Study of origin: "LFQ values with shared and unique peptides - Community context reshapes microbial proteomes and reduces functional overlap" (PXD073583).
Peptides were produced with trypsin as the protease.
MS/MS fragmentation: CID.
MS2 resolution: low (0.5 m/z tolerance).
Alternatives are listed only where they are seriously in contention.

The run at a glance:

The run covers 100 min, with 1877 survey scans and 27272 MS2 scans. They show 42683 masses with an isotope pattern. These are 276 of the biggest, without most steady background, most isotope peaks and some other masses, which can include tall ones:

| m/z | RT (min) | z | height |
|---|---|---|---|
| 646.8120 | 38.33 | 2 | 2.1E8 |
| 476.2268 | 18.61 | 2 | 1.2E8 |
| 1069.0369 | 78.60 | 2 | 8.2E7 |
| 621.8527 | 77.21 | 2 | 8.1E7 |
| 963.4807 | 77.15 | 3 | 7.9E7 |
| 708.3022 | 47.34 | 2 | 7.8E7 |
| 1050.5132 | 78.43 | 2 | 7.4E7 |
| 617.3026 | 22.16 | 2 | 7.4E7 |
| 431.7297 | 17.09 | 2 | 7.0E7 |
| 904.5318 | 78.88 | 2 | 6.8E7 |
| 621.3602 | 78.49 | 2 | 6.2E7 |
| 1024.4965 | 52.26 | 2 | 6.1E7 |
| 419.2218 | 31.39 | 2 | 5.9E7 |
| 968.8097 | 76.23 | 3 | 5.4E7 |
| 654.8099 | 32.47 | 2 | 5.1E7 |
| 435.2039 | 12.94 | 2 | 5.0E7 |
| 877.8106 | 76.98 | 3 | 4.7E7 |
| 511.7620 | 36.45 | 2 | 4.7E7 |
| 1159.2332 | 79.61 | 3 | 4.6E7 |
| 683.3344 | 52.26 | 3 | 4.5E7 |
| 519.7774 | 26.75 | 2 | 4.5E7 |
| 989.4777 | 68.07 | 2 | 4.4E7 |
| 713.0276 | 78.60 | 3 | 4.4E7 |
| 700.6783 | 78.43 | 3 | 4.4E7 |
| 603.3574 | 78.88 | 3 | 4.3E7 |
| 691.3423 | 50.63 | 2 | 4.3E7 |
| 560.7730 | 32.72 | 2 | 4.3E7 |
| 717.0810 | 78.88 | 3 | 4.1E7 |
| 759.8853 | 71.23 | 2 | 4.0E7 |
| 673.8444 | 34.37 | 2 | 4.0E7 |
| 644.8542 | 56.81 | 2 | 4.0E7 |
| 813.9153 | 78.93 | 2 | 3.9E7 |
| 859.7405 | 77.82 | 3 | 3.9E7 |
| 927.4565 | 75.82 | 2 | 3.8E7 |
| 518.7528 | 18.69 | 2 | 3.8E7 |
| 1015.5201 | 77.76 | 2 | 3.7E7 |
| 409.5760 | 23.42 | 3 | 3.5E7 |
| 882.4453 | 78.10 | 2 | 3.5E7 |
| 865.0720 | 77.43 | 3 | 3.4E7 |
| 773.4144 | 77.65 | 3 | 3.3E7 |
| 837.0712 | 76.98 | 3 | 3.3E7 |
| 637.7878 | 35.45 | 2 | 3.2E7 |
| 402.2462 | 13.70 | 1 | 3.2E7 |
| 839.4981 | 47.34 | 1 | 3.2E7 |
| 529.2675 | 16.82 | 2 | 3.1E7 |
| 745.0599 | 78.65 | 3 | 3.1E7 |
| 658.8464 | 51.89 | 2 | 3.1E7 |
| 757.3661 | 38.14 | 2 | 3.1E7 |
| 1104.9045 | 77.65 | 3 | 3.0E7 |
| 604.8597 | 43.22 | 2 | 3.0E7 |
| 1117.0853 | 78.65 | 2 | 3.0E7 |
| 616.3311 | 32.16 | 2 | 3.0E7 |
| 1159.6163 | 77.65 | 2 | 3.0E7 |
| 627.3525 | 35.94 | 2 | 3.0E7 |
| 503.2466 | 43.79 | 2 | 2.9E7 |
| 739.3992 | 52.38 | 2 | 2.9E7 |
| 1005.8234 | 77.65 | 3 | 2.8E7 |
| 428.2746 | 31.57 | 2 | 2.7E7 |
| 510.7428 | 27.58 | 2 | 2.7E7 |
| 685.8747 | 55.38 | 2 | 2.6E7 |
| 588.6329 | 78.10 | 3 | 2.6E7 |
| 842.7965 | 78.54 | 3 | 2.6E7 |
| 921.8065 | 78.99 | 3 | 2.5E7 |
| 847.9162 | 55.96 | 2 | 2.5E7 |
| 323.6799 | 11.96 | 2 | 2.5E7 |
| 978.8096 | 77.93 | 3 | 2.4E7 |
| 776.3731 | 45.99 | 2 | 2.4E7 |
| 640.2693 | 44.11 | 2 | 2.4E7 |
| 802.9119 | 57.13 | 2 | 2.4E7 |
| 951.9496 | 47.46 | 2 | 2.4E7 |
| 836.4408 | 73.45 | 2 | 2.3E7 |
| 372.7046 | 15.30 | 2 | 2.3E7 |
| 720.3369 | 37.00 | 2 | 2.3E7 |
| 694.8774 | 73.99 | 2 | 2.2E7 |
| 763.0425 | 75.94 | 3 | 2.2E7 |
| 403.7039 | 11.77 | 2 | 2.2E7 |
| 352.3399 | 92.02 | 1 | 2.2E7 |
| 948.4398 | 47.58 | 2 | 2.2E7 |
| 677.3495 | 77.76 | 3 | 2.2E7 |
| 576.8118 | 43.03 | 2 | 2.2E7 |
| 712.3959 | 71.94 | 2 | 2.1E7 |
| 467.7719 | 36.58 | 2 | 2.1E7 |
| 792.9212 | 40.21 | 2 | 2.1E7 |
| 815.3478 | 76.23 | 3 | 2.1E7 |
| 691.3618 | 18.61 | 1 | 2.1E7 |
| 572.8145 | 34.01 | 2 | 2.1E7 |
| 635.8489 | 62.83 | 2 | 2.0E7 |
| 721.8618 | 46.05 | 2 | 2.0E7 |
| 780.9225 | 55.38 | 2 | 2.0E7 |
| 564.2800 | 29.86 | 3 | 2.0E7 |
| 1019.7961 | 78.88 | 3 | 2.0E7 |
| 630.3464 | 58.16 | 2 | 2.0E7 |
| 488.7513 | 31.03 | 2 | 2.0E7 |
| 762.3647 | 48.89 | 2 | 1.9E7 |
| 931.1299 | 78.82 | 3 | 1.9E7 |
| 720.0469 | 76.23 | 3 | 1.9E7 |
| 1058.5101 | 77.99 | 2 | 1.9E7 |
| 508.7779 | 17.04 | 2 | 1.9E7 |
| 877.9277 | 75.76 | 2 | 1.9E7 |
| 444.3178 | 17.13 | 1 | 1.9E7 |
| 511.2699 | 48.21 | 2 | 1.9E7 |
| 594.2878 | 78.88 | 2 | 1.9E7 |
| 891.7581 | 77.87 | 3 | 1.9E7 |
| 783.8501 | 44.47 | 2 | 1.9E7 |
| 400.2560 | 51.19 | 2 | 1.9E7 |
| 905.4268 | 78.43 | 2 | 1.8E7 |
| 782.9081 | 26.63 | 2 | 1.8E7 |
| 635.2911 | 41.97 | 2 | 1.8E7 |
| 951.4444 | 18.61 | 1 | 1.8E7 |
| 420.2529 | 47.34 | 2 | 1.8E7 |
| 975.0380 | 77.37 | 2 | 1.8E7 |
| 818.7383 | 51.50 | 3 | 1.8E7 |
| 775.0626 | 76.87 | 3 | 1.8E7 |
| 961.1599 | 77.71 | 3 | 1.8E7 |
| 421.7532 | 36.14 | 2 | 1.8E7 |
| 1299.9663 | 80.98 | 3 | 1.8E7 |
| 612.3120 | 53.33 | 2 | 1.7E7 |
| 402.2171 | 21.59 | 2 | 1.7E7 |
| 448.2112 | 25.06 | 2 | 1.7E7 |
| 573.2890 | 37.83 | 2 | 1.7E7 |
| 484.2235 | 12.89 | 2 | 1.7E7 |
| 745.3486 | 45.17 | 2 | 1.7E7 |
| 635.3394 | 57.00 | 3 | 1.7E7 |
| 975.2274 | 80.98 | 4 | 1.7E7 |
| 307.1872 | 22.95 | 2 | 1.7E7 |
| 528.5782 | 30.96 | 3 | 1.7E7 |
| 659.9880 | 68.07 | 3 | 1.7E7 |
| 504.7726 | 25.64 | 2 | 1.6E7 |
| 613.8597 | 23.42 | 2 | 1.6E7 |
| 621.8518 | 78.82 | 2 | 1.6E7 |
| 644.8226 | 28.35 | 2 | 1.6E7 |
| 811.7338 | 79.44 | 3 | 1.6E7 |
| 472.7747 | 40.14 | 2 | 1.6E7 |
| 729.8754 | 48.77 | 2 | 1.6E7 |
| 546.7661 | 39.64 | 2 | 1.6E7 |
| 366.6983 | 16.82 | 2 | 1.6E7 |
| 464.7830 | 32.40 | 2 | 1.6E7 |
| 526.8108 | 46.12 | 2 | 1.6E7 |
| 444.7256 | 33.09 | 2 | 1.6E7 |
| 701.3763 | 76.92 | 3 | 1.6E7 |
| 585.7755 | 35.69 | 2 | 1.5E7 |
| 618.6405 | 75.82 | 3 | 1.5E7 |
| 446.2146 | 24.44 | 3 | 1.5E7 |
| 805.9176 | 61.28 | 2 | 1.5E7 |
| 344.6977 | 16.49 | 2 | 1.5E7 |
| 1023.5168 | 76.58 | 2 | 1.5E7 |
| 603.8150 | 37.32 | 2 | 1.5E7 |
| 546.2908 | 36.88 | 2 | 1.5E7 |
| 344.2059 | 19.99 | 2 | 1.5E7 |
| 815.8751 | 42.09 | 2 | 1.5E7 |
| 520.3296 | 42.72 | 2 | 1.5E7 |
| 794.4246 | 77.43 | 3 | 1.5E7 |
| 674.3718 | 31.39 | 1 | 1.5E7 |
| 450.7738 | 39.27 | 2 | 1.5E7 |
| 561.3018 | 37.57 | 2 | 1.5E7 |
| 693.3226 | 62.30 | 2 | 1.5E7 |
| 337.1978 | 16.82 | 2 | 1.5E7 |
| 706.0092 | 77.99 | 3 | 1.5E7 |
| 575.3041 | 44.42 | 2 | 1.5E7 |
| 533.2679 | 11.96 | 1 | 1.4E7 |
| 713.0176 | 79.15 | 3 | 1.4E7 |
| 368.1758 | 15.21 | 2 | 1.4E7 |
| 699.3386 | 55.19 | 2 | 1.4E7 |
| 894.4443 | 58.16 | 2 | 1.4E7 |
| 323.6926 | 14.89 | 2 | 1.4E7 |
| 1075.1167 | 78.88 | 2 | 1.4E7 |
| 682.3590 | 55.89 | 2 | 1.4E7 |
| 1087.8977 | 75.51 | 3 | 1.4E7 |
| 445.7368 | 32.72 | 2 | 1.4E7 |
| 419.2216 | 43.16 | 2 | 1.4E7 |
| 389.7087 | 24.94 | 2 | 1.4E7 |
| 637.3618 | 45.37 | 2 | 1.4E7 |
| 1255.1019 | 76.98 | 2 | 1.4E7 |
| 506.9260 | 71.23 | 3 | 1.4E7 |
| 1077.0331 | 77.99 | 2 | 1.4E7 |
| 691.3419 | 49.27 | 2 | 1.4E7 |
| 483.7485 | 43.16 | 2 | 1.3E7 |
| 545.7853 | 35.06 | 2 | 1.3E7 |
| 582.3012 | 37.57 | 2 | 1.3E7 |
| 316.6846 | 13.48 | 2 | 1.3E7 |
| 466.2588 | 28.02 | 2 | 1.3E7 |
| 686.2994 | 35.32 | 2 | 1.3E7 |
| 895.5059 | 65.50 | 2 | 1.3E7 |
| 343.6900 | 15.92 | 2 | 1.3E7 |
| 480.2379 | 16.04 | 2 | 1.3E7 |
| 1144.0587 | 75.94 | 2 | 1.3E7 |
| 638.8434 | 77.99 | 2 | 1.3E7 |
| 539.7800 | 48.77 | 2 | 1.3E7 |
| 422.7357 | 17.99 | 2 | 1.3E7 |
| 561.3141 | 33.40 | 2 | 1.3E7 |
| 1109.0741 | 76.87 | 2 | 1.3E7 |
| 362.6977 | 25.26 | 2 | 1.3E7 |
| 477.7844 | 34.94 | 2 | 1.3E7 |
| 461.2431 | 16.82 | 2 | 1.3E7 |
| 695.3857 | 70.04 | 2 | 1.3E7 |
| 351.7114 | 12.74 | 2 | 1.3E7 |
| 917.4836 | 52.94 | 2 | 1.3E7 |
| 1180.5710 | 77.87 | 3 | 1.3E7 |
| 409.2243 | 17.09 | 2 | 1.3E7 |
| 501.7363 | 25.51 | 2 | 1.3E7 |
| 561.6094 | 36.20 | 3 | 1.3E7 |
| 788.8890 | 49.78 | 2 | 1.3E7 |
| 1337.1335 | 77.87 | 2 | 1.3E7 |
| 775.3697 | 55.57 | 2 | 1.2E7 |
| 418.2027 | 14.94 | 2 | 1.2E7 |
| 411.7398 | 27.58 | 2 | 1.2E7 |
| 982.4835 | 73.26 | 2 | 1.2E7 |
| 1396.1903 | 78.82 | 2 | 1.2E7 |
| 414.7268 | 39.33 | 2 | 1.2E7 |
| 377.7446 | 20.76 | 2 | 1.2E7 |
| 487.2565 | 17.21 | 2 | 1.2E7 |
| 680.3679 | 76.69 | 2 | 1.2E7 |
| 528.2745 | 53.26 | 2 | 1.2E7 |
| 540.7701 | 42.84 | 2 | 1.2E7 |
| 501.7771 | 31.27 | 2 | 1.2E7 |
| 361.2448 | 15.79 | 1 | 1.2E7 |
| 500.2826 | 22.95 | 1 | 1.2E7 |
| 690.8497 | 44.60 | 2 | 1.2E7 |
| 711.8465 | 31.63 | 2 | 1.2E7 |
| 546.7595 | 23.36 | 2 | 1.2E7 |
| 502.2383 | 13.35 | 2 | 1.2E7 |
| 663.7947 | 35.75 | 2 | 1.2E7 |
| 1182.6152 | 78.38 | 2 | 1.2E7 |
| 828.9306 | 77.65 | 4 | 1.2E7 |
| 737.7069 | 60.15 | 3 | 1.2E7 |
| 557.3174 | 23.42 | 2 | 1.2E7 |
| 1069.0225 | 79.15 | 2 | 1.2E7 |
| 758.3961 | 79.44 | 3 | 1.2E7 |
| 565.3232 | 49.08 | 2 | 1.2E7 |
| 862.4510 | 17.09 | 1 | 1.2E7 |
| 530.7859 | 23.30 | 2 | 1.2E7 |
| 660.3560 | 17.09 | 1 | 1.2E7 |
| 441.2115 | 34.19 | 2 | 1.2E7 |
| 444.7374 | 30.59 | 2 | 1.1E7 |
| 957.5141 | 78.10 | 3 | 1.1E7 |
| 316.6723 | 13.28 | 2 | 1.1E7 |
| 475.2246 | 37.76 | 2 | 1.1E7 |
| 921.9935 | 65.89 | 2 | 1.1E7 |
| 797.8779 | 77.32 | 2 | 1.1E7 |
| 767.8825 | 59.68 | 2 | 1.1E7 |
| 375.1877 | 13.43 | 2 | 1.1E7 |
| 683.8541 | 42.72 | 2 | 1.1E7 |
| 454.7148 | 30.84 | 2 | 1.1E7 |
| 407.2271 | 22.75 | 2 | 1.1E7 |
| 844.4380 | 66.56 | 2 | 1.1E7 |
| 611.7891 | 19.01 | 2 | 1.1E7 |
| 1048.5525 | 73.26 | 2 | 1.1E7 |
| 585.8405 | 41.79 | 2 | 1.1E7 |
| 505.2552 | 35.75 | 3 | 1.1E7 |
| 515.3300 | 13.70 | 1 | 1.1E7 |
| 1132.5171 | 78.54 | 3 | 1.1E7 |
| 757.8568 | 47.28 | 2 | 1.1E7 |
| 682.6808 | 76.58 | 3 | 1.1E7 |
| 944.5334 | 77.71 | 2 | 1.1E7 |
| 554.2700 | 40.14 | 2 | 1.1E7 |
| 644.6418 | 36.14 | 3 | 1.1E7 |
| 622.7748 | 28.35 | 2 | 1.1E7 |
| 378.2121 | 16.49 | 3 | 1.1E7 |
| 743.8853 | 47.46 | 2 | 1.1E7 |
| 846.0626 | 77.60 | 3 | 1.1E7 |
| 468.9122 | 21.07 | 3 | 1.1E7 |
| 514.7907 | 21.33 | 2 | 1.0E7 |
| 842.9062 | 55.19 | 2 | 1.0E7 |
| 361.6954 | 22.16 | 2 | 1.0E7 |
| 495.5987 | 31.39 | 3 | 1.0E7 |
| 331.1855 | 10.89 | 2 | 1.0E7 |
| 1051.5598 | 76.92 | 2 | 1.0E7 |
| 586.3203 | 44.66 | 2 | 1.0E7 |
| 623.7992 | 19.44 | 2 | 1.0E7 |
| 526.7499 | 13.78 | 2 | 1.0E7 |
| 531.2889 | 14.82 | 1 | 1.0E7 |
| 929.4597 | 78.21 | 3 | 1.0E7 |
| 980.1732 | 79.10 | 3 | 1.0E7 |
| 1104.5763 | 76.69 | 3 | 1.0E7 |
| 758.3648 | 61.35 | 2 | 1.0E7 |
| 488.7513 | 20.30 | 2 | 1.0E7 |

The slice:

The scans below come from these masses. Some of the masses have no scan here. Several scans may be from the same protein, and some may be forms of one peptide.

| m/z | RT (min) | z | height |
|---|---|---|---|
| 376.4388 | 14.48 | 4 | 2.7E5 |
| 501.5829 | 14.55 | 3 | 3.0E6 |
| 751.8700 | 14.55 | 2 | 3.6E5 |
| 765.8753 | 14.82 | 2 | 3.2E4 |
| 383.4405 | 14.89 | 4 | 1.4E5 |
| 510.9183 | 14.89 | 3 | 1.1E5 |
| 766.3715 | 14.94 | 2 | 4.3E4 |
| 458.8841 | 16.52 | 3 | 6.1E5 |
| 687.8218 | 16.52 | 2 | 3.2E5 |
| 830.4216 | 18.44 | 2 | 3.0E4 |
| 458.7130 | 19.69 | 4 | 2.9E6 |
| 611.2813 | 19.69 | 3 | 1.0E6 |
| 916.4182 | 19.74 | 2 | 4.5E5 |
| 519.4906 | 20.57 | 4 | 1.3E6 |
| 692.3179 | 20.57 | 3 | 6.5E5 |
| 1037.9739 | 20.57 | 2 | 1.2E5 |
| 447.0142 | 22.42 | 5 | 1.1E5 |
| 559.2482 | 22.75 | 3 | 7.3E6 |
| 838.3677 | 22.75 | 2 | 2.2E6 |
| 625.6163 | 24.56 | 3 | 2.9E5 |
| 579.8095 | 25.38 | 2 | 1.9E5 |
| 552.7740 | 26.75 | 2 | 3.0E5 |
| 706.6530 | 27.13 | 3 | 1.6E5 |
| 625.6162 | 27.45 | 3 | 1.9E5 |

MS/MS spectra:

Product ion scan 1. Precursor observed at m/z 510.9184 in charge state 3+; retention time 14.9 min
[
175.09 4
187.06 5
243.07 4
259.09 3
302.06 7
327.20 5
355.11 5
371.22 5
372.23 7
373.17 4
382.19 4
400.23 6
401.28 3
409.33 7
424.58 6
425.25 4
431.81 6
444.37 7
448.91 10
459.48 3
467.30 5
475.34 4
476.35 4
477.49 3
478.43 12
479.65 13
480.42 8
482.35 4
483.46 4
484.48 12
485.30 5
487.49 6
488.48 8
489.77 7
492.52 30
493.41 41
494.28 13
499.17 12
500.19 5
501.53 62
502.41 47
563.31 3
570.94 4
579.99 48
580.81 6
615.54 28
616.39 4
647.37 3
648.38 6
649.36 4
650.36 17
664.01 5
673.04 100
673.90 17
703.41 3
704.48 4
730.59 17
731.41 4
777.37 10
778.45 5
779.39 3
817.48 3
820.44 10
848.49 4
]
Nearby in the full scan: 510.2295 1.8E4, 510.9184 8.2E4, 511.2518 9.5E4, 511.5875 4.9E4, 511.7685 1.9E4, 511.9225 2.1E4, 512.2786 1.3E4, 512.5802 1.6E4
Peak identities:
- 175.09: y1
- 187.06: b2
- 302.06: b3
- 355.11: b4-H2O
- 400.23: y3
- 444.37: y7 2+
- 448.91: y12 3+
- 479.65: y8 2+
- 493.41: b10-H2O 2+
- 579.99: y10 2+
- 615.54: y11 2+
- 673.04: y12 2+
- 730.59: y13 2+
Best hit: ADDAEAATEEKPKR
Match probability: 0.99

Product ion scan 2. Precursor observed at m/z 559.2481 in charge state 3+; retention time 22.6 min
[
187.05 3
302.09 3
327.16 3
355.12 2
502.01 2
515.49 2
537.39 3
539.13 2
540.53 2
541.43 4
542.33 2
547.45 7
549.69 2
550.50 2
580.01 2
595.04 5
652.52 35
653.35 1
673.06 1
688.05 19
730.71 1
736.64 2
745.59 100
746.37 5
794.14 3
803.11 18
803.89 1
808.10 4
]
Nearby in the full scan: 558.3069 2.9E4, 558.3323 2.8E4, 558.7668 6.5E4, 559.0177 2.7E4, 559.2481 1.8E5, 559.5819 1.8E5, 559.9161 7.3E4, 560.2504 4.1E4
Peak identities:
- 187.05: b2
- 302.09: b3
- 502.01: y9 2+
- 537.39: y10 2+
- 595.04: y11 2+
- 652.52: y12 2+
- 688.05: y13 2+
- 745.59: y14 2+
- 803.11: y15 2+ or b8
Best hit: ADDADDAEAATEEKPK
Match probability: 0.90

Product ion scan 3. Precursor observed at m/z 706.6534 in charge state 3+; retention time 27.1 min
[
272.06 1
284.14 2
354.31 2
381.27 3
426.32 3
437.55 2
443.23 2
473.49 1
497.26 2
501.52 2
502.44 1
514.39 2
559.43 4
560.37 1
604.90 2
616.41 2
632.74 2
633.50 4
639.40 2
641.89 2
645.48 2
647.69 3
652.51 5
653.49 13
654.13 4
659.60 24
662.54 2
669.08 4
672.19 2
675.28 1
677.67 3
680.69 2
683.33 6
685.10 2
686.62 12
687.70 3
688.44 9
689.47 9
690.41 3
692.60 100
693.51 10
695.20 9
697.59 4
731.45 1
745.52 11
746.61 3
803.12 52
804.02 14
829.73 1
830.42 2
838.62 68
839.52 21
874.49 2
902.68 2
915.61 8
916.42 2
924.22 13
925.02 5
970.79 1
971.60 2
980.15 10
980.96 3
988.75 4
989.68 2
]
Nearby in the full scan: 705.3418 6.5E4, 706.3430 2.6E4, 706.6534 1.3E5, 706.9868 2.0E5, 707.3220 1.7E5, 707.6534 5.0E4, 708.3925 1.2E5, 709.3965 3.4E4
Peak identities:
- 653.49: y18-H2O 3+
- 659.60: y18 3+
- 745.52: y14 2+
- 803.12: y15 2+
- 838.62: y16 2+
- 924.22: y17 2+
Best hit: AAEK[Carbamyl]ADDADDAEAATEEKPK
Match probability: 0.90

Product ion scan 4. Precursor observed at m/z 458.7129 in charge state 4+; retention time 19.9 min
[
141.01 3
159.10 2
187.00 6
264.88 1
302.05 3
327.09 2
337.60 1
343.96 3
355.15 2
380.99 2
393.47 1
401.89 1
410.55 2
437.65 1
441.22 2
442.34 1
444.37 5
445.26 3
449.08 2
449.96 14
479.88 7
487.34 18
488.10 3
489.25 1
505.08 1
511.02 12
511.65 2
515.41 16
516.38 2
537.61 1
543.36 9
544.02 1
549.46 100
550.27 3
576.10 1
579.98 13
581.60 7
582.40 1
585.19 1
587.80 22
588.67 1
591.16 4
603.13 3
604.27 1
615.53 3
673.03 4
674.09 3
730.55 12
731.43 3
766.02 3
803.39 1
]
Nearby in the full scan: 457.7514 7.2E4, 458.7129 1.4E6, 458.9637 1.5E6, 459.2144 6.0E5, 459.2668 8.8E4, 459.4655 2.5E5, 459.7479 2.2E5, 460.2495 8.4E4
Relative to scan 2, this peptide measures about 156.10 Da heavier. Recurring here: that scan's b2 and b3. Moved by the same mass, divided by the ion's charge: scan 2's y9 2+ to 579.98 (y10 2+ here), y10 2+ to 615.53 (y11 2+ here), y11 2+ to 673.03 (y12 2+ here), y12 2+ to 730.55 (y13 2+ here), y13 2+ to 766.02 (y14 2+ here).
Peak identities:
- 159.10: a2
- 187.00: b2
- 302.05: b3
- 355.15: b4-H2O
- 444.37: y7 2+
- 479.88: y8 2+
- 487.34: y13 3+
- 511.02: y14 3+
- 515.41: y9 2+
- 543.36: y15-H2O 3+
- 549.46: y15 3+
- 579.98: y10 2+
- 587.80: y16 3+
- 603.13: b6
- 604.27: b6 iso1
- 615.53: y11 2+
- 673.03: y12 2+
- 730.55: y13 2+
- 766.02: y14 2+
Best hit: ADDADDAEAATEEKPKR
Match probability: 0.99

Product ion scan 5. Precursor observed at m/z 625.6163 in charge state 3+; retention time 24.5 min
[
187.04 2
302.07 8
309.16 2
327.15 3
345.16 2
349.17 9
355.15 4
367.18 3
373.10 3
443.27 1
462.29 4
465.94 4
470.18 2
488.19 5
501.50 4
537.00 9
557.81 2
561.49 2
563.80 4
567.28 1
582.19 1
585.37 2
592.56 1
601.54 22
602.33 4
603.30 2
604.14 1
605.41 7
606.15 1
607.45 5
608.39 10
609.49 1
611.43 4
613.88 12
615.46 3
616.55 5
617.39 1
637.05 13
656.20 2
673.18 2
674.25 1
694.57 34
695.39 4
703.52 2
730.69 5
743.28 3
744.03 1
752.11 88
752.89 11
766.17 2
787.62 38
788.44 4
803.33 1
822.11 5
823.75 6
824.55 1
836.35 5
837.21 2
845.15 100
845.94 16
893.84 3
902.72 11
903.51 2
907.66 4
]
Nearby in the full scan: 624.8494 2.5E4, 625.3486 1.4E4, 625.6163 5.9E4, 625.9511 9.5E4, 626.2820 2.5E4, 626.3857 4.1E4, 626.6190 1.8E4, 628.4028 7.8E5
Against scan 4, the neutral mass is about 43.00 Da heavier. The peaks in common include scan 4's b3. Moved by the same mass, divided by the ion's charge: scan 4's y9 2+ to 537.00, y10 2+ to 601.54, y11 2+ to 637.05, y12 2+ to 694.57, y13 2+ to 752.11.
Peak identities:
- 302.07: b3
- 355.15: b4-H2O
- 373.10: b4
- 470.18: b5-H2O
- 488.19: b5
- 537.00: y9 2+
- 601.54: y10 2+
- 637.05: y11 2+
- 694.57: y12 2+
- 752.11: y13 2+
- 787.62: y14 2+
- 845.15: y15 2+
- 902.72: y16 2+
Best hit: ADDADDAEAATEEKPK[Carbamyl]R
Match probability: 0.65
Next best: ADDADDAEAATEEK[Carbamyl]PKR (confidence 0.10)

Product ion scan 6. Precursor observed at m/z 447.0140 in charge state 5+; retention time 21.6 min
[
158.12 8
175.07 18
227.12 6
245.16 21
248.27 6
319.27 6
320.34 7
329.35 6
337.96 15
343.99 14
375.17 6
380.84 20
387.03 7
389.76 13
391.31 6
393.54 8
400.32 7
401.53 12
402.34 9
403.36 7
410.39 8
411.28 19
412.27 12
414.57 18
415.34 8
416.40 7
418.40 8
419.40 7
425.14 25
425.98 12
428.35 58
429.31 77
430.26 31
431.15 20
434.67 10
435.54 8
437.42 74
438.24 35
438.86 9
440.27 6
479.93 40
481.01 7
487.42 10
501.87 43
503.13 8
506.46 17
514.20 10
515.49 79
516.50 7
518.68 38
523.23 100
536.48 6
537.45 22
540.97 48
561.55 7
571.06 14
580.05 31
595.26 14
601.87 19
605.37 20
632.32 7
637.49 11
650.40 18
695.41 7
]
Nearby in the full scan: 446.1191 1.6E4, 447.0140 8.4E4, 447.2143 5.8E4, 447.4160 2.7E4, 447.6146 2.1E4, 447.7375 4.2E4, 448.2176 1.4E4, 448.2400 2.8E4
Against scan 4, the neutral mass is about 399.21 Da heavier. The peaks in common include scan 4's y8 2+, y9 2+, y10 2+ and y13 3+.
Peak identities:
- 158.12: y1-NH3
- 175.07: y1
- 479.93: y8 2+
- 487.42: y13 3+
- 501.87: b10 2+
- 515.49: y9 2+
- 537.45: b11 2+
- 580.05: y10 2+
- 601.87: b12 2+
- 637.49: b13 2+
Best hit: AAEKADDADDAEAATEEKPKR
Match probability: 0.90

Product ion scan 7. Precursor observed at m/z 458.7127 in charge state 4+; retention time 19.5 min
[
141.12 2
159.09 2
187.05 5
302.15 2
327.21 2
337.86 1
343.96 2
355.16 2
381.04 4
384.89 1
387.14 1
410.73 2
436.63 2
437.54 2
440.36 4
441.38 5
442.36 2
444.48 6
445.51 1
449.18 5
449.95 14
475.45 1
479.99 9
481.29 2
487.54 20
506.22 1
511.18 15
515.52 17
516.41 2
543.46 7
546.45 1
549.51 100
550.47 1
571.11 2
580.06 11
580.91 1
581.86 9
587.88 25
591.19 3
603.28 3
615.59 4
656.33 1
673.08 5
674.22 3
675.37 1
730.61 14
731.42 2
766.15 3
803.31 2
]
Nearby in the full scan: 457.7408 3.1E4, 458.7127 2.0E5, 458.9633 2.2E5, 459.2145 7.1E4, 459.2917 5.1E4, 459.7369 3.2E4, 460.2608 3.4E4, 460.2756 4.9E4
The same precursor as scan 4 and at about the same time. The peaks in common include that scan's y11 2+, y12 2+, y13 2+, y13 3+, y14 2+, y14 3+, y15 3+ and y16 3+.
Peak identities:
- 159.09: a2
- 187.05: b2
- 302.15: b3
- 410.73: y11 3+
- 444.48: y7 2+
- 479.99: y8 2+
- 487.54: y13 3+
- 511.18: y14 3+
- 515.52: y9 2+
- 549.51: y15 3+
- 580.06: y10 2+
- 581.86: y16-H2O 3+
- 587.88: y16 3+
- 603.28: b6
- 615.59: y11 2+
- 673.08: y12 2+
- 730.61: y13 2+
- 766.15: y14 2+
- 803.31: b8
Best hit: ADDADDAEAATEEKPKR
Match probability: 0.99

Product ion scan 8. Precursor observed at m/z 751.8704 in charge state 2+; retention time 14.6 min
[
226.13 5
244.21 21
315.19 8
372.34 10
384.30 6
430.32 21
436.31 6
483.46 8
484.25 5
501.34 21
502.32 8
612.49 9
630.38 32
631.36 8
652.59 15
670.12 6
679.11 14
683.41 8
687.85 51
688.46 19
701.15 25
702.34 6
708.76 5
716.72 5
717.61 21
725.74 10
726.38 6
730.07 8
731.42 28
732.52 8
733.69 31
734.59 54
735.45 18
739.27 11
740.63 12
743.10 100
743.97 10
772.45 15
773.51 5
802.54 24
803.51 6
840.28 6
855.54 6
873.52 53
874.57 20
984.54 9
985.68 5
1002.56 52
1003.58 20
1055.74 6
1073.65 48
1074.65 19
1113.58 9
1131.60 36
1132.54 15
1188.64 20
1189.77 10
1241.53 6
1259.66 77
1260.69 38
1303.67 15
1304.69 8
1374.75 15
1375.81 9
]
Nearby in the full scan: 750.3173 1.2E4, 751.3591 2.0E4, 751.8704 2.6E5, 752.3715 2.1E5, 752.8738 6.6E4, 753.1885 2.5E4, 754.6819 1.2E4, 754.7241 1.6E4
Peak identities:
- 244.21: y2
- 315.19: b3
- 372.34: y3
- 430.32: b4
- 501.34: b5 or y4
- 612.49: y5-H2O or b6-H2O
- 630.38: y5 or b6
- 652.59: y12 2+
- 679.11: b13 2+ or y13-H2O 2+
- 683.41: b7-H2O
- 687.85: y13 2+
- 731.42: y6
- 732.52: y6 iso1
- 743.10: precursor-H2O 2+
- 772.45: b8
- 773.51: b8 iso1
- 802.54: y7
- 803.51: y7 iso1
- 873.52: y8
- 874.57: y8 iso1
- 984.54: b10-H2O or y9-H2O
- 1002.56: y9
- 1003.58: y9 iso1
- 1055.74: y10-H2O
- 1073.65: y10
- 1074.65: y10 iso1
- 1113.58: b11-H2O
- 1131.60: b11
- 1132.54: b11 iso1
- 1188.64: y11
- 1189.77: y11 iso1
- 1241.53: b12-H2O
- 1259.66: b12
- 1260.69: b12 iso1
- 1303.67: y12
- 1304.69: y12 iso1
- 1374.75: y13
- 1375.81: y13 iso1
Best hit: KADDAEAATEEKPK
Match probability: 0.99

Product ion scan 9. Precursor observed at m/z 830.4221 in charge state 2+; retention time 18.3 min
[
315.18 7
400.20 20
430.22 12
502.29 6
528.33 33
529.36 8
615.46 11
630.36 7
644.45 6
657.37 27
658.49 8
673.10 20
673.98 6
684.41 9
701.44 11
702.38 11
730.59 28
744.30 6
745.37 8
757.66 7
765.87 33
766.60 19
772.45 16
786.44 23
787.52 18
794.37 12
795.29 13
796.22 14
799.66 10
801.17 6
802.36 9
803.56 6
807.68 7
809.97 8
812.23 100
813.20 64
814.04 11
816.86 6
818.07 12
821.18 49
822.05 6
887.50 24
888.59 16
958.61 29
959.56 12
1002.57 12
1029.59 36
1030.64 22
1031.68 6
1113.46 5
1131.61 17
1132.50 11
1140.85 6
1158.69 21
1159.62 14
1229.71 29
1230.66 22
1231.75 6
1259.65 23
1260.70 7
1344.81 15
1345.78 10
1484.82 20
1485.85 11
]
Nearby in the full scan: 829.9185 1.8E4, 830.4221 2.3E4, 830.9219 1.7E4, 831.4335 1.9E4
Peak identities:
- 315.18: b3
- 400.20: y3
- 430.22: b4
- 528.33: y4
- 529.36: y4 iso1
- 615.46: y11 2+
- 630.36: b6
- 657.37: y5
- 658.49: y5 iso1
- 673.10: y12 2+
- 684.41: b7-NH3
- 701.44: b7
- 730.59: y13 2+
- 765.87: y14 2+
- 772.45: b8
- 786.44: y6
- 821.18: precursor-H2O 2+
- 887.50: y7
- 888.59: y7 iso1
- 958.61: y8
- 959.56: y8 iso1
- 1002.57: b10
- 1029.59: y9
- 1030.64: y9 iso1
- 1113.46: b11-H2O
- 1131.61: b11
- 1132.50: b11 iso1
- 1158.69: y10
- 1159.62: y10 iso1
- 1229.71: y11
- 1230.66: y11 iso1
- 1259.65: b12
- 1260.70: b12 iso1
- 1344.81: y12
- 1345.78: y12 iso1
- 1484.82: b14
- 1485.85: b14 iso1
Best hit: KADDAEAATEEKPKR selected as M+1
Match probability: 0.99

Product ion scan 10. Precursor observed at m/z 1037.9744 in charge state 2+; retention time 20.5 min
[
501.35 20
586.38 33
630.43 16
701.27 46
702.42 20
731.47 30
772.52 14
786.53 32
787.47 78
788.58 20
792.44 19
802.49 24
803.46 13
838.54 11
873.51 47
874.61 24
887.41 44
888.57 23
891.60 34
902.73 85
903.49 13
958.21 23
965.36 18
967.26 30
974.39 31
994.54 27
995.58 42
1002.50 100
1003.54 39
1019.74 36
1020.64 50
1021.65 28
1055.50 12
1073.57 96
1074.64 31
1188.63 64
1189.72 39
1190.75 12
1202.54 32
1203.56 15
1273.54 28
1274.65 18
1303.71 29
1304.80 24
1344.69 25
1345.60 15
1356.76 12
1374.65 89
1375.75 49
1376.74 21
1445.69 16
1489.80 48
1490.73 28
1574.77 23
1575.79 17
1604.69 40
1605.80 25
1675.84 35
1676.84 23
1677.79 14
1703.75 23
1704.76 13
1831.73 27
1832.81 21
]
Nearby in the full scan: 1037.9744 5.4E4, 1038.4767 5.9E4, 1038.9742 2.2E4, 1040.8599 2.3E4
Peak identities:
- 501.35: y4
- 586.38: b6
- 630.43: y5
- 701.27: b7
- 702.42: b7 iso1
- 731.47: y6
- 772.52: b8
- 802.49: y7
- 803.46: y7 iso1
- 838.54: y16 2+
- 873.51: y8
- 874.61: y8 iso1
- 887.41: b9
- 888.57: b9 iso1
- 902.73: y17 2+
- 958.21: y18-H2O 2+
- 967.26: y18 2+
- 1002.50: y9 or b10
- 1055.50: b11-H2O or y10-H2O
- 1073.57: y10
- 1074.64: y10 iso1
- 1188.63: y11
- 1189.72: y11 iso1
- 1202.54: b12
- 1203.56: b12 iso1
- 1273.54: b13
- 1274.65: b13 iso1
- 1303.71: y12
- 1304.80: y12 iso1
- 1344.69: b14
- 1345.60: b14 iso1
- 1356.76: y13-H2O
- 1374.65: y13
- 1375.75: y13 iso1
- 1445.69: b15
- 1489.80: y14
- 1490.73: y14 iso1
- 1574.77: b16
- 1575.79: b16 iso1
- 1604.69: y15
- 1605.80: y15 iso1
- 1675.84: y16
- 1676.84: y16 iso1
- 1703.75: b17
- 1704.76: b17 iso1
- 1831.73: b18
- 1832.81: b18 iso1
Best hit: AAEKADDADDAEAATEEKPK
Match probability: 0.99

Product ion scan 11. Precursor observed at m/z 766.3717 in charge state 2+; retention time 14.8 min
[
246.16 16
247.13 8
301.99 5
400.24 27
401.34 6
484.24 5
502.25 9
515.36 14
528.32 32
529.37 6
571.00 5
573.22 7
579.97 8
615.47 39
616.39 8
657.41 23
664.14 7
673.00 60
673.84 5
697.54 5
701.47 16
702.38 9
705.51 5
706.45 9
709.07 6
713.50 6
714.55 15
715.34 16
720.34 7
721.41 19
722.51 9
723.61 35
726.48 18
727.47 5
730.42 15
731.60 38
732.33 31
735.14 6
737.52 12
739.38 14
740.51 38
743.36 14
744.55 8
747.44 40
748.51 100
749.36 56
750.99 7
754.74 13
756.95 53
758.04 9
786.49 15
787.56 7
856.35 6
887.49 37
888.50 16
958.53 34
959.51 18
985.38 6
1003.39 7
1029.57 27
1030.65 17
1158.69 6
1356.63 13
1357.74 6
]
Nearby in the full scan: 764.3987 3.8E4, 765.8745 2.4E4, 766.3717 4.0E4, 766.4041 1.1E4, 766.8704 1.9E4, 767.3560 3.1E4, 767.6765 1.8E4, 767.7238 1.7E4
Peak identities:
- 301.99: b3
- 400.24: y3
- 401.34: y3 iso1
- 484.24: b5-H2O
- 502.25: b5
- 515.36: y9 2+
- 528.32: y4
- 529.37: y4 iso1
- 571.00: y10-H2O 2+
- 573.22: b6
- 579.97: y10 2+
- 615.47: y11 2+
- 657.41: y5
- 673.00: y12 2+
- 721.41: y13-H2O 2+
- 730.42: y13 2+
- 756.95: precursor-H2O 2+
- 786.49: y6
- 787.56: y6 iso1
- 856.35: b9-H2O
- 887.49: y7
- 888.50: y7 iso1
- 958.53: y8
- 959.51: y8 iso1
- 985.38: b10-H2O
- 1003.39: b10
- 1029.57: y9
- 1030.65: y9 iso1
- 1158.69: y10
- 1356.63: b13
- 1357.74: b13 iso1
Best hit: ADDAEAATEEKPKR selected as M+1
Match probability: 0.99

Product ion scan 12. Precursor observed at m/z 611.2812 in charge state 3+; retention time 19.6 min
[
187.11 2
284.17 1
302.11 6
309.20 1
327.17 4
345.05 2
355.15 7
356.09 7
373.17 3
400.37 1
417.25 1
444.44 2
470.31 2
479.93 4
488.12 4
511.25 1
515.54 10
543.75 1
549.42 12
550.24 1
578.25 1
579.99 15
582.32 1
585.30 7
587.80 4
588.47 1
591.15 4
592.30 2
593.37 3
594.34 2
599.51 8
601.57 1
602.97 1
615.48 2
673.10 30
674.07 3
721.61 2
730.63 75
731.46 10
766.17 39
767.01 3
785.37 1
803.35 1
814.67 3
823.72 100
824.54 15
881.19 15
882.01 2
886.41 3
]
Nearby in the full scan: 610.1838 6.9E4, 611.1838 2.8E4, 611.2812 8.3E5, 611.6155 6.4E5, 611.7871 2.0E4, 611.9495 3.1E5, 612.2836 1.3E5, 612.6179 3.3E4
The same neutral mass as scan 7, in a different charge state and at about the same time. Shared peaks include scan 7's y8 2+, y9 2+, y10 2+, y12 2+, y13 2+, y14 2+, y15 3+ and y16 3+.
Peak identities:
- 187.11: b2
- 302.11: b3
- 355.15: b4-H2O
- 373.17: b4
- 479.93: y8 2+
- 488.12: b5
- 515.54: y9 2+
- 549.42: y15 3+
- 579.99: y10 2+
- 585.30: b6-H2O
- 587.80: y16 3+
- 673.10: y12 2+
- 730.63: y13 2+
- 766.17: y14 2+
- 823.72: y15 2+
- 881.19: y16 2+
Best hit: ADDADDAEAATEEKPKR
Match probability: 0.99

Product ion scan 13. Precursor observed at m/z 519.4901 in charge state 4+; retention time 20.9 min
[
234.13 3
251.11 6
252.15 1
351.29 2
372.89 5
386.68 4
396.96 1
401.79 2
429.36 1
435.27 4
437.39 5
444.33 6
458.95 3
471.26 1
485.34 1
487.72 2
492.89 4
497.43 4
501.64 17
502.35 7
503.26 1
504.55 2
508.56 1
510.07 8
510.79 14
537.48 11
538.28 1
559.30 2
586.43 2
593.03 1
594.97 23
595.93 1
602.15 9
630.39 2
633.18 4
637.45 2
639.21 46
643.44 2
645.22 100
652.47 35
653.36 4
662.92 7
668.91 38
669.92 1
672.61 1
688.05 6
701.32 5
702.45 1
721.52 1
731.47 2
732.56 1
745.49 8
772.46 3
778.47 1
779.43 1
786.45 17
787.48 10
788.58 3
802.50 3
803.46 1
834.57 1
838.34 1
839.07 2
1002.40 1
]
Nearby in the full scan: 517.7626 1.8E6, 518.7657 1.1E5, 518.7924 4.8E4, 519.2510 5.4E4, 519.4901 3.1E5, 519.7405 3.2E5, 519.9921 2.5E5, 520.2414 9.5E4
The same neutral mass as scan 10, in a different charge state and at about the same time. The peaks in common include that scan's b7, b8, y6 and y7.
Peak identities:
- 251.11: y4 2+
- 351.29: b7 2+
- 386.68: b8 2+
- 437.39: y8 2+
- 444.33: b9 2+
- 501.64: b10 2+ or y9 2+
- 537.48: y10 2+ or b11 2+
- 594.97: y11 2+
- 602.15: y17 3+ or b12 2+
- 639.21: y18-H2O 3+
- 645.22: y18 3+
- 652.47: y12 2+
- 668.91: y19 3+
- 688.05: y13 2+
- 701.32: b7
- 702.45: b7 iso1
- 731.47: y6
- 732.56: y6 iso1
- 745.49: y14 2+
- 772.46: b8
- 802.50: y7
- 803.46: y7 iso1
Best hit: AAEKADDADDAEAATEEKPK
Match probability: 0.99

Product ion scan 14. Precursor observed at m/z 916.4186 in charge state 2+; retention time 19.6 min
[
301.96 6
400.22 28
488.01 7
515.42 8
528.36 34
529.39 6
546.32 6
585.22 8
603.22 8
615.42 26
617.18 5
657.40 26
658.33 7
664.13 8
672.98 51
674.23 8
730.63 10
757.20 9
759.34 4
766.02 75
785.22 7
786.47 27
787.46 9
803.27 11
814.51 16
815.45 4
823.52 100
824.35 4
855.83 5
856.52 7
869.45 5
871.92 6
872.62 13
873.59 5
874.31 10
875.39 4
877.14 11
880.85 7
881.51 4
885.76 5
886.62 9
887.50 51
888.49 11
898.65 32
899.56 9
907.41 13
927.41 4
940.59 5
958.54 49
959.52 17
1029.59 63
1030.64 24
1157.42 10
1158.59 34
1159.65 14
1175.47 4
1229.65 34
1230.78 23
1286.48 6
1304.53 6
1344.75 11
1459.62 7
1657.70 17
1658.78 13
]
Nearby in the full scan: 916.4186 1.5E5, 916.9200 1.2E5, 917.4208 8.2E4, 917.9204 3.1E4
Same neutral mass as scan 4, at another charge and at about the same time. Recurring here: scan 4's b3, b6, y9 2+, y11 2+, y12 2+, y13 2+ and y14 2+.
Peak identities:
- 301.96: b3
- 400.22: y3
- 515.42: y9 2+
- 528.36: y4
- 529.39: y4 iso1
- 585.22: b6-H2O
- 603.22: b6
- 615.42: y11 2+
- 657.40: y5
- 658.33: y5 iso1
- 672.98: y12 2+
- 674.23: b7
- 730.63: y13 2+
- 766.02: y14 2+
- 785.22: b8-H2O
- 786.47: y6
- 787.46: y6 iso1
- 803.27: b8
- 814.51: y15-H2O 2+
- 823.52: y15 2+
- 869.45: y7-H2O
- 871.92: y16-H2O 2+
- 874.31: b9
- 875.39: b9 iso1
- 880.85: y16 2+
- 887.50: y7
- 888.49: y7 iso1
- 907.41: precursor-H2O 2+
- 927.41: b10-H2O
- 940.59: y8-H2O
- 958.54: y8
- 959.52: y8 iso1
- 1029.59: y9
- 1030.64: y9 iso1
- 1157.42: b12-H2O
- 1158.59: y10
- 1159.65: y10 iso1
- 1175.47: b12
- 1229.65: y11
- 1230.78: y11 iso1
- 1286.48: b13-H2O
- 1304.53: b13
- 1344.75: y12
- 1459.62: y13
- 1657.70: b16
- 1658.78: b16 iso1
Best hit: ADDADDAEAATEEKPKR
Match probability: 0.99

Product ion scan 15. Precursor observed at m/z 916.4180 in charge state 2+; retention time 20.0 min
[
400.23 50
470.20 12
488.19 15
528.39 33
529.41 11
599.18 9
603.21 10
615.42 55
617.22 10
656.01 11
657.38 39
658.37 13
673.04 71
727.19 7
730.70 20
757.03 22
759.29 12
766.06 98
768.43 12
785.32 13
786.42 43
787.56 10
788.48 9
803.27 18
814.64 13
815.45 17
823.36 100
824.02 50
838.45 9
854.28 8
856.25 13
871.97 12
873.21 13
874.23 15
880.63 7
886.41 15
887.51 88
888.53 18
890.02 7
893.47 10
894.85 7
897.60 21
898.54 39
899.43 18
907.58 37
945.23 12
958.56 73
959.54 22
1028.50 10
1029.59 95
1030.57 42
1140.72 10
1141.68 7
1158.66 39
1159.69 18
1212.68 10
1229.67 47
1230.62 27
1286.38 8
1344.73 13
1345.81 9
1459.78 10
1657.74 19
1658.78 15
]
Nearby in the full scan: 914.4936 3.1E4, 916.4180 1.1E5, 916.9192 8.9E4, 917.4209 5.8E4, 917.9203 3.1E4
The same neutral mass as scan 7, in a different charge state and at about the same time. The peaks in common include that scan's b6, b8, y11 2+, y12 2+ and y14 2+.
Peak identities:
- 400.23: y3
- 470.20: b5-H2O
- 488.19: b5
- 528.39: y4
- 529.41: y4 iso1
- 603.21: b6
- 615.42: y11 2+
- 657.38: y5
- 658.37: y5 iso1
- 673.04: y12 2+
- 766.06: y14 2+
- 768.43: y6-H2O
- 785.32: b8-H2O
- 786.42: y6
- 787.56: y6 iso1
- 803.27: b8
- 823.36: y15 2+
- 856.25: b9-H2O
- 874.23: b9
- 887.51: y7
- 888.53: y7 iso1
- 907.58: precursor-H2O 2+
- 945.23: b10
- 958.56: y8
- 959.54: y8 iso1
- 1028.50: b11-H2O
- 1029.59: y9
- 1030.57: y9 iso1
- 1140.72: y10-H2O
- 1158.66: y10
- 1159.69: y10 iso1
- 1212.68: y11-NH3
- 1229.67: y11
- 1230.62: y11 iso1
- 1344.73: y12
- 1345.81: y12 iso1
- 1459.78: y13
- 1657.74: b16
- 1658.78: b16 iso1
Best hit: ADDADDAEAATEEKPKR
Match probability: 0.99

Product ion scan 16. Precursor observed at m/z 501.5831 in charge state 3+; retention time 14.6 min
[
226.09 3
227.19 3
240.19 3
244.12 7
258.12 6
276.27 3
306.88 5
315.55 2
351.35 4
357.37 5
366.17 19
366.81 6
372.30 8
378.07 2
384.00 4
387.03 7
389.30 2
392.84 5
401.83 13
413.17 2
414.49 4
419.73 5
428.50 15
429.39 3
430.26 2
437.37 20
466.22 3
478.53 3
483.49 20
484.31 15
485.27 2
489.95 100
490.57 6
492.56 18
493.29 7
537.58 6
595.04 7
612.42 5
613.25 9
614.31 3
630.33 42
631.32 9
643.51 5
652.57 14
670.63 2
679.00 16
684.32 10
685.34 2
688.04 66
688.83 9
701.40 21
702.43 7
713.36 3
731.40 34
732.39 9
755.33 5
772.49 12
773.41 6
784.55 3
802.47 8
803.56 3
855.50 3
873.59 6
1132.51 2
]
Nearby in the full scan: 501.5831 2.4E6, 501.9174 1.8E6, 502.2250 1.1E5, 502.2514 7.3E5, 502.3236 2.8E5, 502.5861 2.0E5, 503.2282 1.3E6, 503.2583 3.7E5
The same neutral mass as scan 8, at another charge and at about the same time. Recurring here: scan 8's b8, y2, y3, y6, y7, y8, y12 2+ and y13 2+.
Peak identities:
- 227.19: y2-NH3
- 244.12: y2
- 351.35: b7 2+
- 366.17: y6 2+
- 372.30: y3
- 401.83: y7 2+
- 413.17: b4-NH3
- 428.50: y8-H2O 2+ or b9-H2O 2+
- 437.37: b9 2+ or y8 2+
- 595.04: y11 2+
- 613.25: b6-NH3
- 614.31: b6-NH3 iso1
- 630.33: y5 or b6
- 652.57: y12 2+
- 679.00: b13 2+ or y13-H2O 2+
- 684.32: b7-NH3
- 685.34: b7-NH3 iso1
- 688.04: y13 2+
- 701.40: b7
- 702.43: b7 iso1
- 731.40: y6
- 732.39: y6 iso1
- 755.33: b8-NH3
- 772.49: b8
- 773.41: b8 iso1
- 802.47: y7
- 803.56: y7 iso1
- 873.59: y8
Best hit: KADDAEAATEEKPK
Match probability: 0.99

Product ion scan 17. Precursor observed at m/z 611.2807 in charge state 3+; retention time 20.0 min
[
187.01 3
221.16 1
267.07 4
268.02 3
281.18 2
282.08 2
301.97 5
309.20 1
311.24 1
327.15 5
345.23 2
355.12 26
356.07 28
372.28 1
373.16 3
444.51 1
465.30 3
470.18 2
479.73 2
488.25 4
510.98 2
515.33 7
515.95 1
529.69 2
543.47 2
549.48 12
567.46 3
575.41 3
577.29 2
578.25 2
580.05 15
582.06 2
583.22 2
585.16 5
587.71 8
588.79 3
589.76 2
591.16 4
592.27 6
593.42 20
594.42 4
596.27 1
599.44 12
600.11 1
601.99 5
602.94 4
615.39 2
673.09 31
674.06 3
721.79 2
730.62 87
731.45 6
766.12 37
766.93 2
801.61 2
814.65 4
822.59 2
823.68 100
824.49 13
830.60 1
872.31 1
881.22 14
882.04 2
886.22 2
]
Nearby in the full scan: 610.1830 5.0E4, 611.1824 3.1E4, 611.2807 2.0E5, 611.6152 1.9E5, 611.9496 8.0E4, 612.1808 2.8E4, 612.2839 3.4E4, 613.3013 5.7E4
Same neutral mass as scan 15, at another charge and at about the same time. Recurring here: scan 15's b5, y12 2+, y14 2+ and y15 2+.
Peak identities:
- 187.01: b2
- 301.97: b3
- 355.12: b4-H2O
- 373.16: b4
- 488.25: b5
- 549.48: y15 3+
- 580.05: y10 2+
- 585.16: b6-H2O
- 587.71: y16 3+
- 673.09: y12 2+
- 730.62: y13 2+
- 766.12: y14 2+
- 823.68: y15 2+
- 881.22: y16 2+
Best hit: ADDADDAEAATEEKPKR
Match probability: 0.99

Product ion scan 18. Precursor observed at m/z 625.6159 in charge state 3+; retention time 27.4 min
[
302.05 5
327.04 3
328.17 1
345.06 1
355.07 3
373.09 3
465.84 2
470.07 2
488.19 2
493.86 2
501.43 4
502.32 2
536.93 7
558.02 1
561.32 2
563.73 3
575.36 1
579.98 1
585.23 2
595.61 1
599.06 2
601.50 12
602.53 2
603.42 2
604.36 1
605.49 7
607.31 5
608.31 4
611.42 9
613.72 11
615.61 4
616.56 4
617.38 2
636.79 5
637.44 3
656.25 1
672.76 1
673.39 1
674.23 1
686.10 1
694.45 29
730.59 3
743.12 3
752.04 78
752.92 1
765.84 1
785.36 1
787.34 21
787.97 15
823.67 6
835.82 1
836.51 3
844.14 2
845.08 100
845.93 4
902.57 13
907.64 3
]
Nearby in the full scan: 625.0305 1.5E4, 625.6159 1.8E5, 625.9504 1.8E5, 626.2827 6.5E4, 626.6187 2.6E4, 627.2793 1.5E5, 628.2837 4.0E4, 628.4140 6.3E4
Peak identities:
- 302.05: b3
- 355.07: b4-H2O
- 373.09: b4
- 488.19: b5
- 501.43: y8 2+
- 536.93: y9 2+
- 585.23: b6-H2O
- 601.50: y10 2+
- 636.79: y11 2+
- 694.45: y12 2+
- 752.04: y13 2+
- 845.08: y15 2+
- 902.57: y16 2+
Best hit: ADDADDAEAATEEK[Carbamyl]PKR
Match probability: 0.40
Next best: ADDADDAEAATEEKPK[Carbamyl]R (confidence 0.40)

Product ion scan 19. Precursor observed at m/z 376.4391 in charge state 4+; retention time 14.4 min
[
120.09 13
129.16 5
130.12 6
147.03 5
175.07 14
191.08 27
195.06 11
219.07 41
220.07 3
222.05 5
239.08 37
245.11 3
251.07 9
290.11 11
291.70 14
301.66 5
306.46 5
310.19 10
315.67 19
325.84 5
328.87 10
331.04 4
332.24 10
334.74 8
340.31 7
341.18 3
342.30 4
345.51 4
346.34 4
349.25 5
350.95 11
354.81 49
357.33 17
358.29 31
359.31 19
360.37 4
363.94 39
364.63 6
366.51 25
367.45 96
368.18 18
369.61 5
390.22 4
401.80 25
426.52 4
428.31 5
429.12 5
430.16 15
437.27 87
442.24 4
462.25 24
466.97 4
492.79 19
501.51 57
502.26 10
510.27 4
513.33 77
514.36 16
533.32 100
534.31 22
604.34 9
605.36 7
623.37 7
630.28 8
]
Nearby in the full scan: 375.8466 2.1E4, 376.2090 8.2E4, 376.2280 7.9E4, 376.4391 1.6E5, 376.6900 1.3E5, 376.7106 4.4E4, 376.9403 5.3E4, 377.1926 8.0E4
Peak identities:
- 366.51: y6 2+
- 401.80: y7 2+
- 437.27: b9 2+ or y8 2+
- 501.51: y4 or b5
Best hit: KADDAEAATEEKPK
Match probability: 0.95

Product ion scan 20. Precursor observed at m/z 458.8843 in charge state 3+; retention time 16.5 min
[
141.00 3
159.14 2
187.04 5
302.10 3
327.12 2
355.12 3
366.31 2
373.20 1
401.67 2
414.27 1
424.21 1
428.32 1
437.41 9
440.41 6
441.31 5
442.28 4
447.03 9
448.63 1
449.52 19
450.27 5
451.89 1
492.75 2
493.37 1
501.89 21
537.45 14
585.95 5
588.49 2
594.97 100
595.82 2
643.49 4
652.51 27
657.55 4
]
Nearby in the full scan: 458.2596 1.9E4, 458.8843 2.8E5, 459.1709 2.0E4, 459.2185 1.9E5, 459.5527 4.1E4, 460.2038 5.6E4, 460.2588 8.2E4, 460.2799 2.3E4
Compared with scan 8, this peptide measures about 128.10 Da lighter. Recurring here: that scan's y12 2+. Shifted by that mass: scan 8's b3 to 187.04 (b2 here), b4 to 302.10 (b3 here).
Peak identities:
- 187.04: b2
- 302.10: b3
- 401.67: y7 2+
- 437.41: y8 2+
- 492.75: y9-H2O 2+
- 501.89: y9 2+
- 537.45: y10 2+
- 585.95: y11-H2O 2+
- 594.97: y11 2+
- 652.51: y12 2+
Best hit: ADDAEAATEEKPK
Match probability: 0.99

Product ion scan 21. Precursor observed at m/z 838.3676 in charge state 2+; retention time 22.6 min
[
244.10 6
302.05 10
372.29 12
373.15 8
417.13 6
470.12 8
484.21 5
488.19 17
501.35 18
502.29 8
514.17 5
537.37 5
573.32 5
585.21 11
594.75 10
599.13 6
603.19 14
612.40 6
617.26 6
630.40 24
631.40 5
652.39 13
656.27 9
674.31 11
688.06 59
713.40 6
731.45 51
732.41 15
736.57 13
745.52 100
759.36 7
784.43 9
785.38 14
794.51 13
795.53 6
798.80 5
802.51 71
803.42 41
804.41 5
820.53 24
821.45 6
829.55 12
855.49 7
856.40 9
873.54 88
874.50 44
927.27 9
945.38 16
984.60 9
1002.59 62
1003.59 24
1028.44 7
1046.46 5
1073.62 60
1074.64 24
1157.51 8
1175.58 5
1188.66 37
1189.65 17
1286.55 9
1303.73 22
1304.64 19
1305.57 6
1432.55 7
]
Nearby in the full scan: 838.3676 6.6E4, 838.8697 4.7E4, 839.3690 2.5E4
Same neutral mass as scan 2, at another charge and at about the same time. Shared peaks include scan 2's b3, y10 2+, y12 2+, y13 2+ and y14 2+.
Peak identities:
- 244.10: y2
- 302.05: b3
- 372.29: y3
- 470.12: b5-H2O
- 488.19: b5
- 501.35: y4
- 537.37: y10 2+
- 585.21: b6-H2O
- 603.19: b6
- 612.40: y5-H2O
- 630.40: y5
- 631.40: y5 iso1
- 652.39: y12 2+
- 656.27: b7-H2O
- 674.31: b7
- 688.06: y13 2+
- 713.40: y6-H2O
- 731.45: y6
- 732.41: y6 iso1
- 736.57: y14-H2O 2+
- 745.52: y14 2+
- 784.43: y7-H2O
- 785.38: b8-H2O or y7-NH3
- 802.51: y7
- 829.55: precursor-H2O 2+
- 855.49: y8-H2O
- 856.40: b9-H2O
- 873.54: y8
- 874.50: y8 iso1
- 945.38: b10
- 984.60: y9-H2O
- 1002.59: y9
- 1003.59: y9 iso1
- 1028.44: b11-H2O
- 1046.46: b11
- 1073.62: y10
- 1074.64: y10 iso1
- 1157.51: b12-H2O
- 1175.58: b12
- 1188.66: y11
- 1189.65: y11 iso1
- 1286.55: b13-H2O
- 1303.73: y12
- 1432.55: b14
Best hit: ADDADDAEAATEEKPK
Match probability: 0.99

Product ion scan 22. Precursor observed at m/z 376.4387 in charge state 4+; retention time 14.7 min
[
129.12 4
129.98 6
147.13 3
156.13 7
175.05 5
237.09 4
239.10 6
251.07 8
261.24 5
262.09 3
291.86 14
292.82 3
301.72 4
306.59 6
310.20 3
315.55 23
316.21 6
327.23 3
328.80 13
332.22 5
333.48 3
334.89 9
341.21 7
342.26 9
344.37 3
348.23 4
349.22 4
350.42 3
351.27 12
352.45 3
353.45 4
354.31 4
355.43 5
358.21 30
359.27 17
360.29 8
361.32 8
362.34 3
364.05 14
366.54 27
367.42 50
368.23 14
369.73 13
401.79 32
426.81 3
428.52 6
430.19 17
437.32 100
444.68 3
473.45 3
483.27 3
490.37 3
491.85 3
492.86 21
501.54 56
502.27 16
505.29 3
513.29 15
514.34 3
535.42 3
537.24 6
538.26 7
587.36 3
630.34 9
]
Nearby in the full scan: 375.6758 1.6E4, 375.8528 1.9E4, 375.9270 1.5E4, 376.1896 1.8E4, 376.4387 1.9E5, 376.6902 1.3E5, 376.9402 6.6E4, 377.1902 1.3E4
The same neutral mass as scan 16, in a different charge state and at about the same time. Recurring here: that scan's b7 2+, y6 2+ and y7 2+.
Peak identities:
- 342.26: b7-H2O 2+
- 351.27: b7 2+
- 366.54: y6 2+
- 401.79: y7 2+
- 430.19: b4
- 437.32: y8 2+ or b9 2+
- 492.86: b10-H2O 2+ or y9-H2O 2+
- 501.54: y4
Best hit: KADDAEAATEEKPK
Match probability: 0.99

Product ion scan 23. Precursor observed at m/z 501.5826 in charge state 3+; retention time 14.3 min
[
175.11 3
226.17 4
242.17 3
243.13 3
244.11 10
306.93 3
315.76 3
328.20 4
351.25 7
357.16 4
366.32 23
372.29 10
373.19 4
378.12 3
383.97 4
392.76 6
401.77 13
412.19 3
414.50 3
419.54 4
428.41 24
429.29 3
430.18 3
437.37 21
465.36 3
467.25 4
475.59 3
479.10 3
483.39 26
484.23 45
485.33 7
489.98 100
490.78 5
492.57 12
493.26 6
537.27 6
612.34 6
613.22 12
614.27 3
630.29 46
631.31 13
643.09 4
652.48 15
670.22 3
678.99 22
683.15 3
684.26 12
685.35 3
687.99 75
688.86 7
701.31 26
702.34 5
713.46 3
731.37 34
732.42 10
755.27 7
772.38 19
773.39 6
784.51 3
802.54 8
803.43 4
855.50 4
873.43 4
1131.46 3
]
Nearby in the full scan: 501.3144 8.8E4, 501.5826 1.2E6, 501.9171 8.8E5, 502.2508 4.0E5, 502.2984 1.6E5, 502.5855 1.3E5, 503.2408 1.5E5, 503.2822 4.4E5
The same neutral mass as scan 8, at another charge and at about the same time. The peaks in common include scan 8's b8, b11, y2, y3, y6, y7, y12 2+ and y13 2+.
Peak identities:
- 226.17: y2-H2O
- 244.11: y2
- 351.25: b7 2+
- 366.32: y6 2+
- 372.29: y3
- 373.19: y3 iso1
- 401.77: y7 2+
- 412.19: b4-H2O
- 428.41: b9-H2O 2+ or y8-H2O 2+
- 437.37: y8 2+ or b9 2+
- 483.39: y4-H2O
- 484.23: b5-NH3
- 485.33: b5-NH3 iso1
- 537.27: y10 2+
- 613.22: b6-NH3
- 614.27: b6-NH3 iso1
- 652.48: y12 2+
- 678.99: b13 2+ or y13-H2O 2+
- 684.26: b7-NH3
- 685.35: b7-NH3 iso1
- 687.99: y13 2+
- 701.31: b7
- 702.34: b7 iso1
- 713.46: y6-H2O
- 731.37: y6
- 732.42: y6 iso1
- 772.38: b8
- 773.39: b8 iso1
- 802.54: y7
- 803.43: y7 iso1
- 1131.46: b11
Best hit: KADDAEAATEEKPK
Match probability: 0.99

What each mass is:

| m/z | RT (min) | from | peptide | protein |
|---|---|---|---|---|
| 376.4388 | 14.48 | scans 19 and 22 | KADDAEAATEEKPK | tig |
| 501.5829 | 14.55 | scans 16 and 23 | KADDAEAATEEKPK | tig |
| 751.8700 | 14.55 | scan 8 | KADDAEAATEEKPK | tig |
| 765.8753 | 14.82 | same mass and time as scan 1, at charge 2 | ADDAEAATEEKPKR | tig |
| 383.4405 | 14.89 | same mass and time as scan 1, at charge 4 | ADDAEAATEEKPKR | tig |
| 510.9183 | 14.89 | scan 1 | ADDAEAATEEKPKR | tig |
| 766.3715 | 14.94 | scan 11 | ADDAEAATEEKPKR selected as M+1 | tig |
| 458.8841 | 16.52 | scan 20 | ADDAEAATEEKPK | tig |
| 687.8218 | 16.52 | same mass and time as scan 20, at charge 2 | ADDAEAATEEKPK | tig |
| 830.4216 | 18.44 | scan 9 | KADDAEAATEEKPKR selected as M+1 | tig |
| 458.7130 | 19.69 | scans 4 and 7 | ADDADDAEAATEEKPKR | tig |
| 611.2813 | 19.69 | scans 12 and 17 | ADDADDAEAATEEKPKR | tig |
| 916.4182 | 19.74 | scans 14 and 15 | ADDADDAEAATEEKPKR | tig |
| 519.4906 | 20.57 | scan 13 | AAEKADDADDAEAATEEKPK | tig |
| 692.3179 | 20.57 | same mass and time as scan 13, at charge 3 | AAEKADDADDAEAATEEKPK | tig |
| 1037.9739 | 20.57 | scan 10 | AAEKADDADDAEAATEEKPK | tig |
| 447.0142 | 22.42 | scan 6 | AAEKADDADDAEAATEEKPKR | tig |
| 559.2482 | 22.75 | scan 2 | ADDADDAEAATEEKPK | tig |
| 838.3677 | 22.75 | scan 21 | ADDADDAEAATEEKPK | tig |
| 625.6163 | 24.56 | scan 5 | ADDADDAEAATEEKPK[Carbamyl]R (uncertain) | tig, if the peptide is right |
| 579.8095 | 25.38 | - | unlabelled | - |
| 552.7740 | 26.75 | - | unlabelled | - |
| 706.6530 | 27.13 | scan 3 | AAEK[Carbamyl]ADDADDAEAATEEKPK | tig |
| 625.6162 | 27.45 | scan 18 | ADDADDAEAATEEK[Carbamyl]PKR (site uncertain) | tig |

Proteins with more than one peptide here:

- Scans 1, 2, 3, 4, 6, 7, 8, 9, 10, 11, 12, 13, 14, 15, 16, 17, 18, 19, 20, 21, 22 and 23: 8 peptides of Trigger factor (tig, A0A1M6FL79, Butyrivibrio fibrisolvens). These scans cover residues 437-457 and 464-478 of its 488 residues. Scan 5 may belong here too.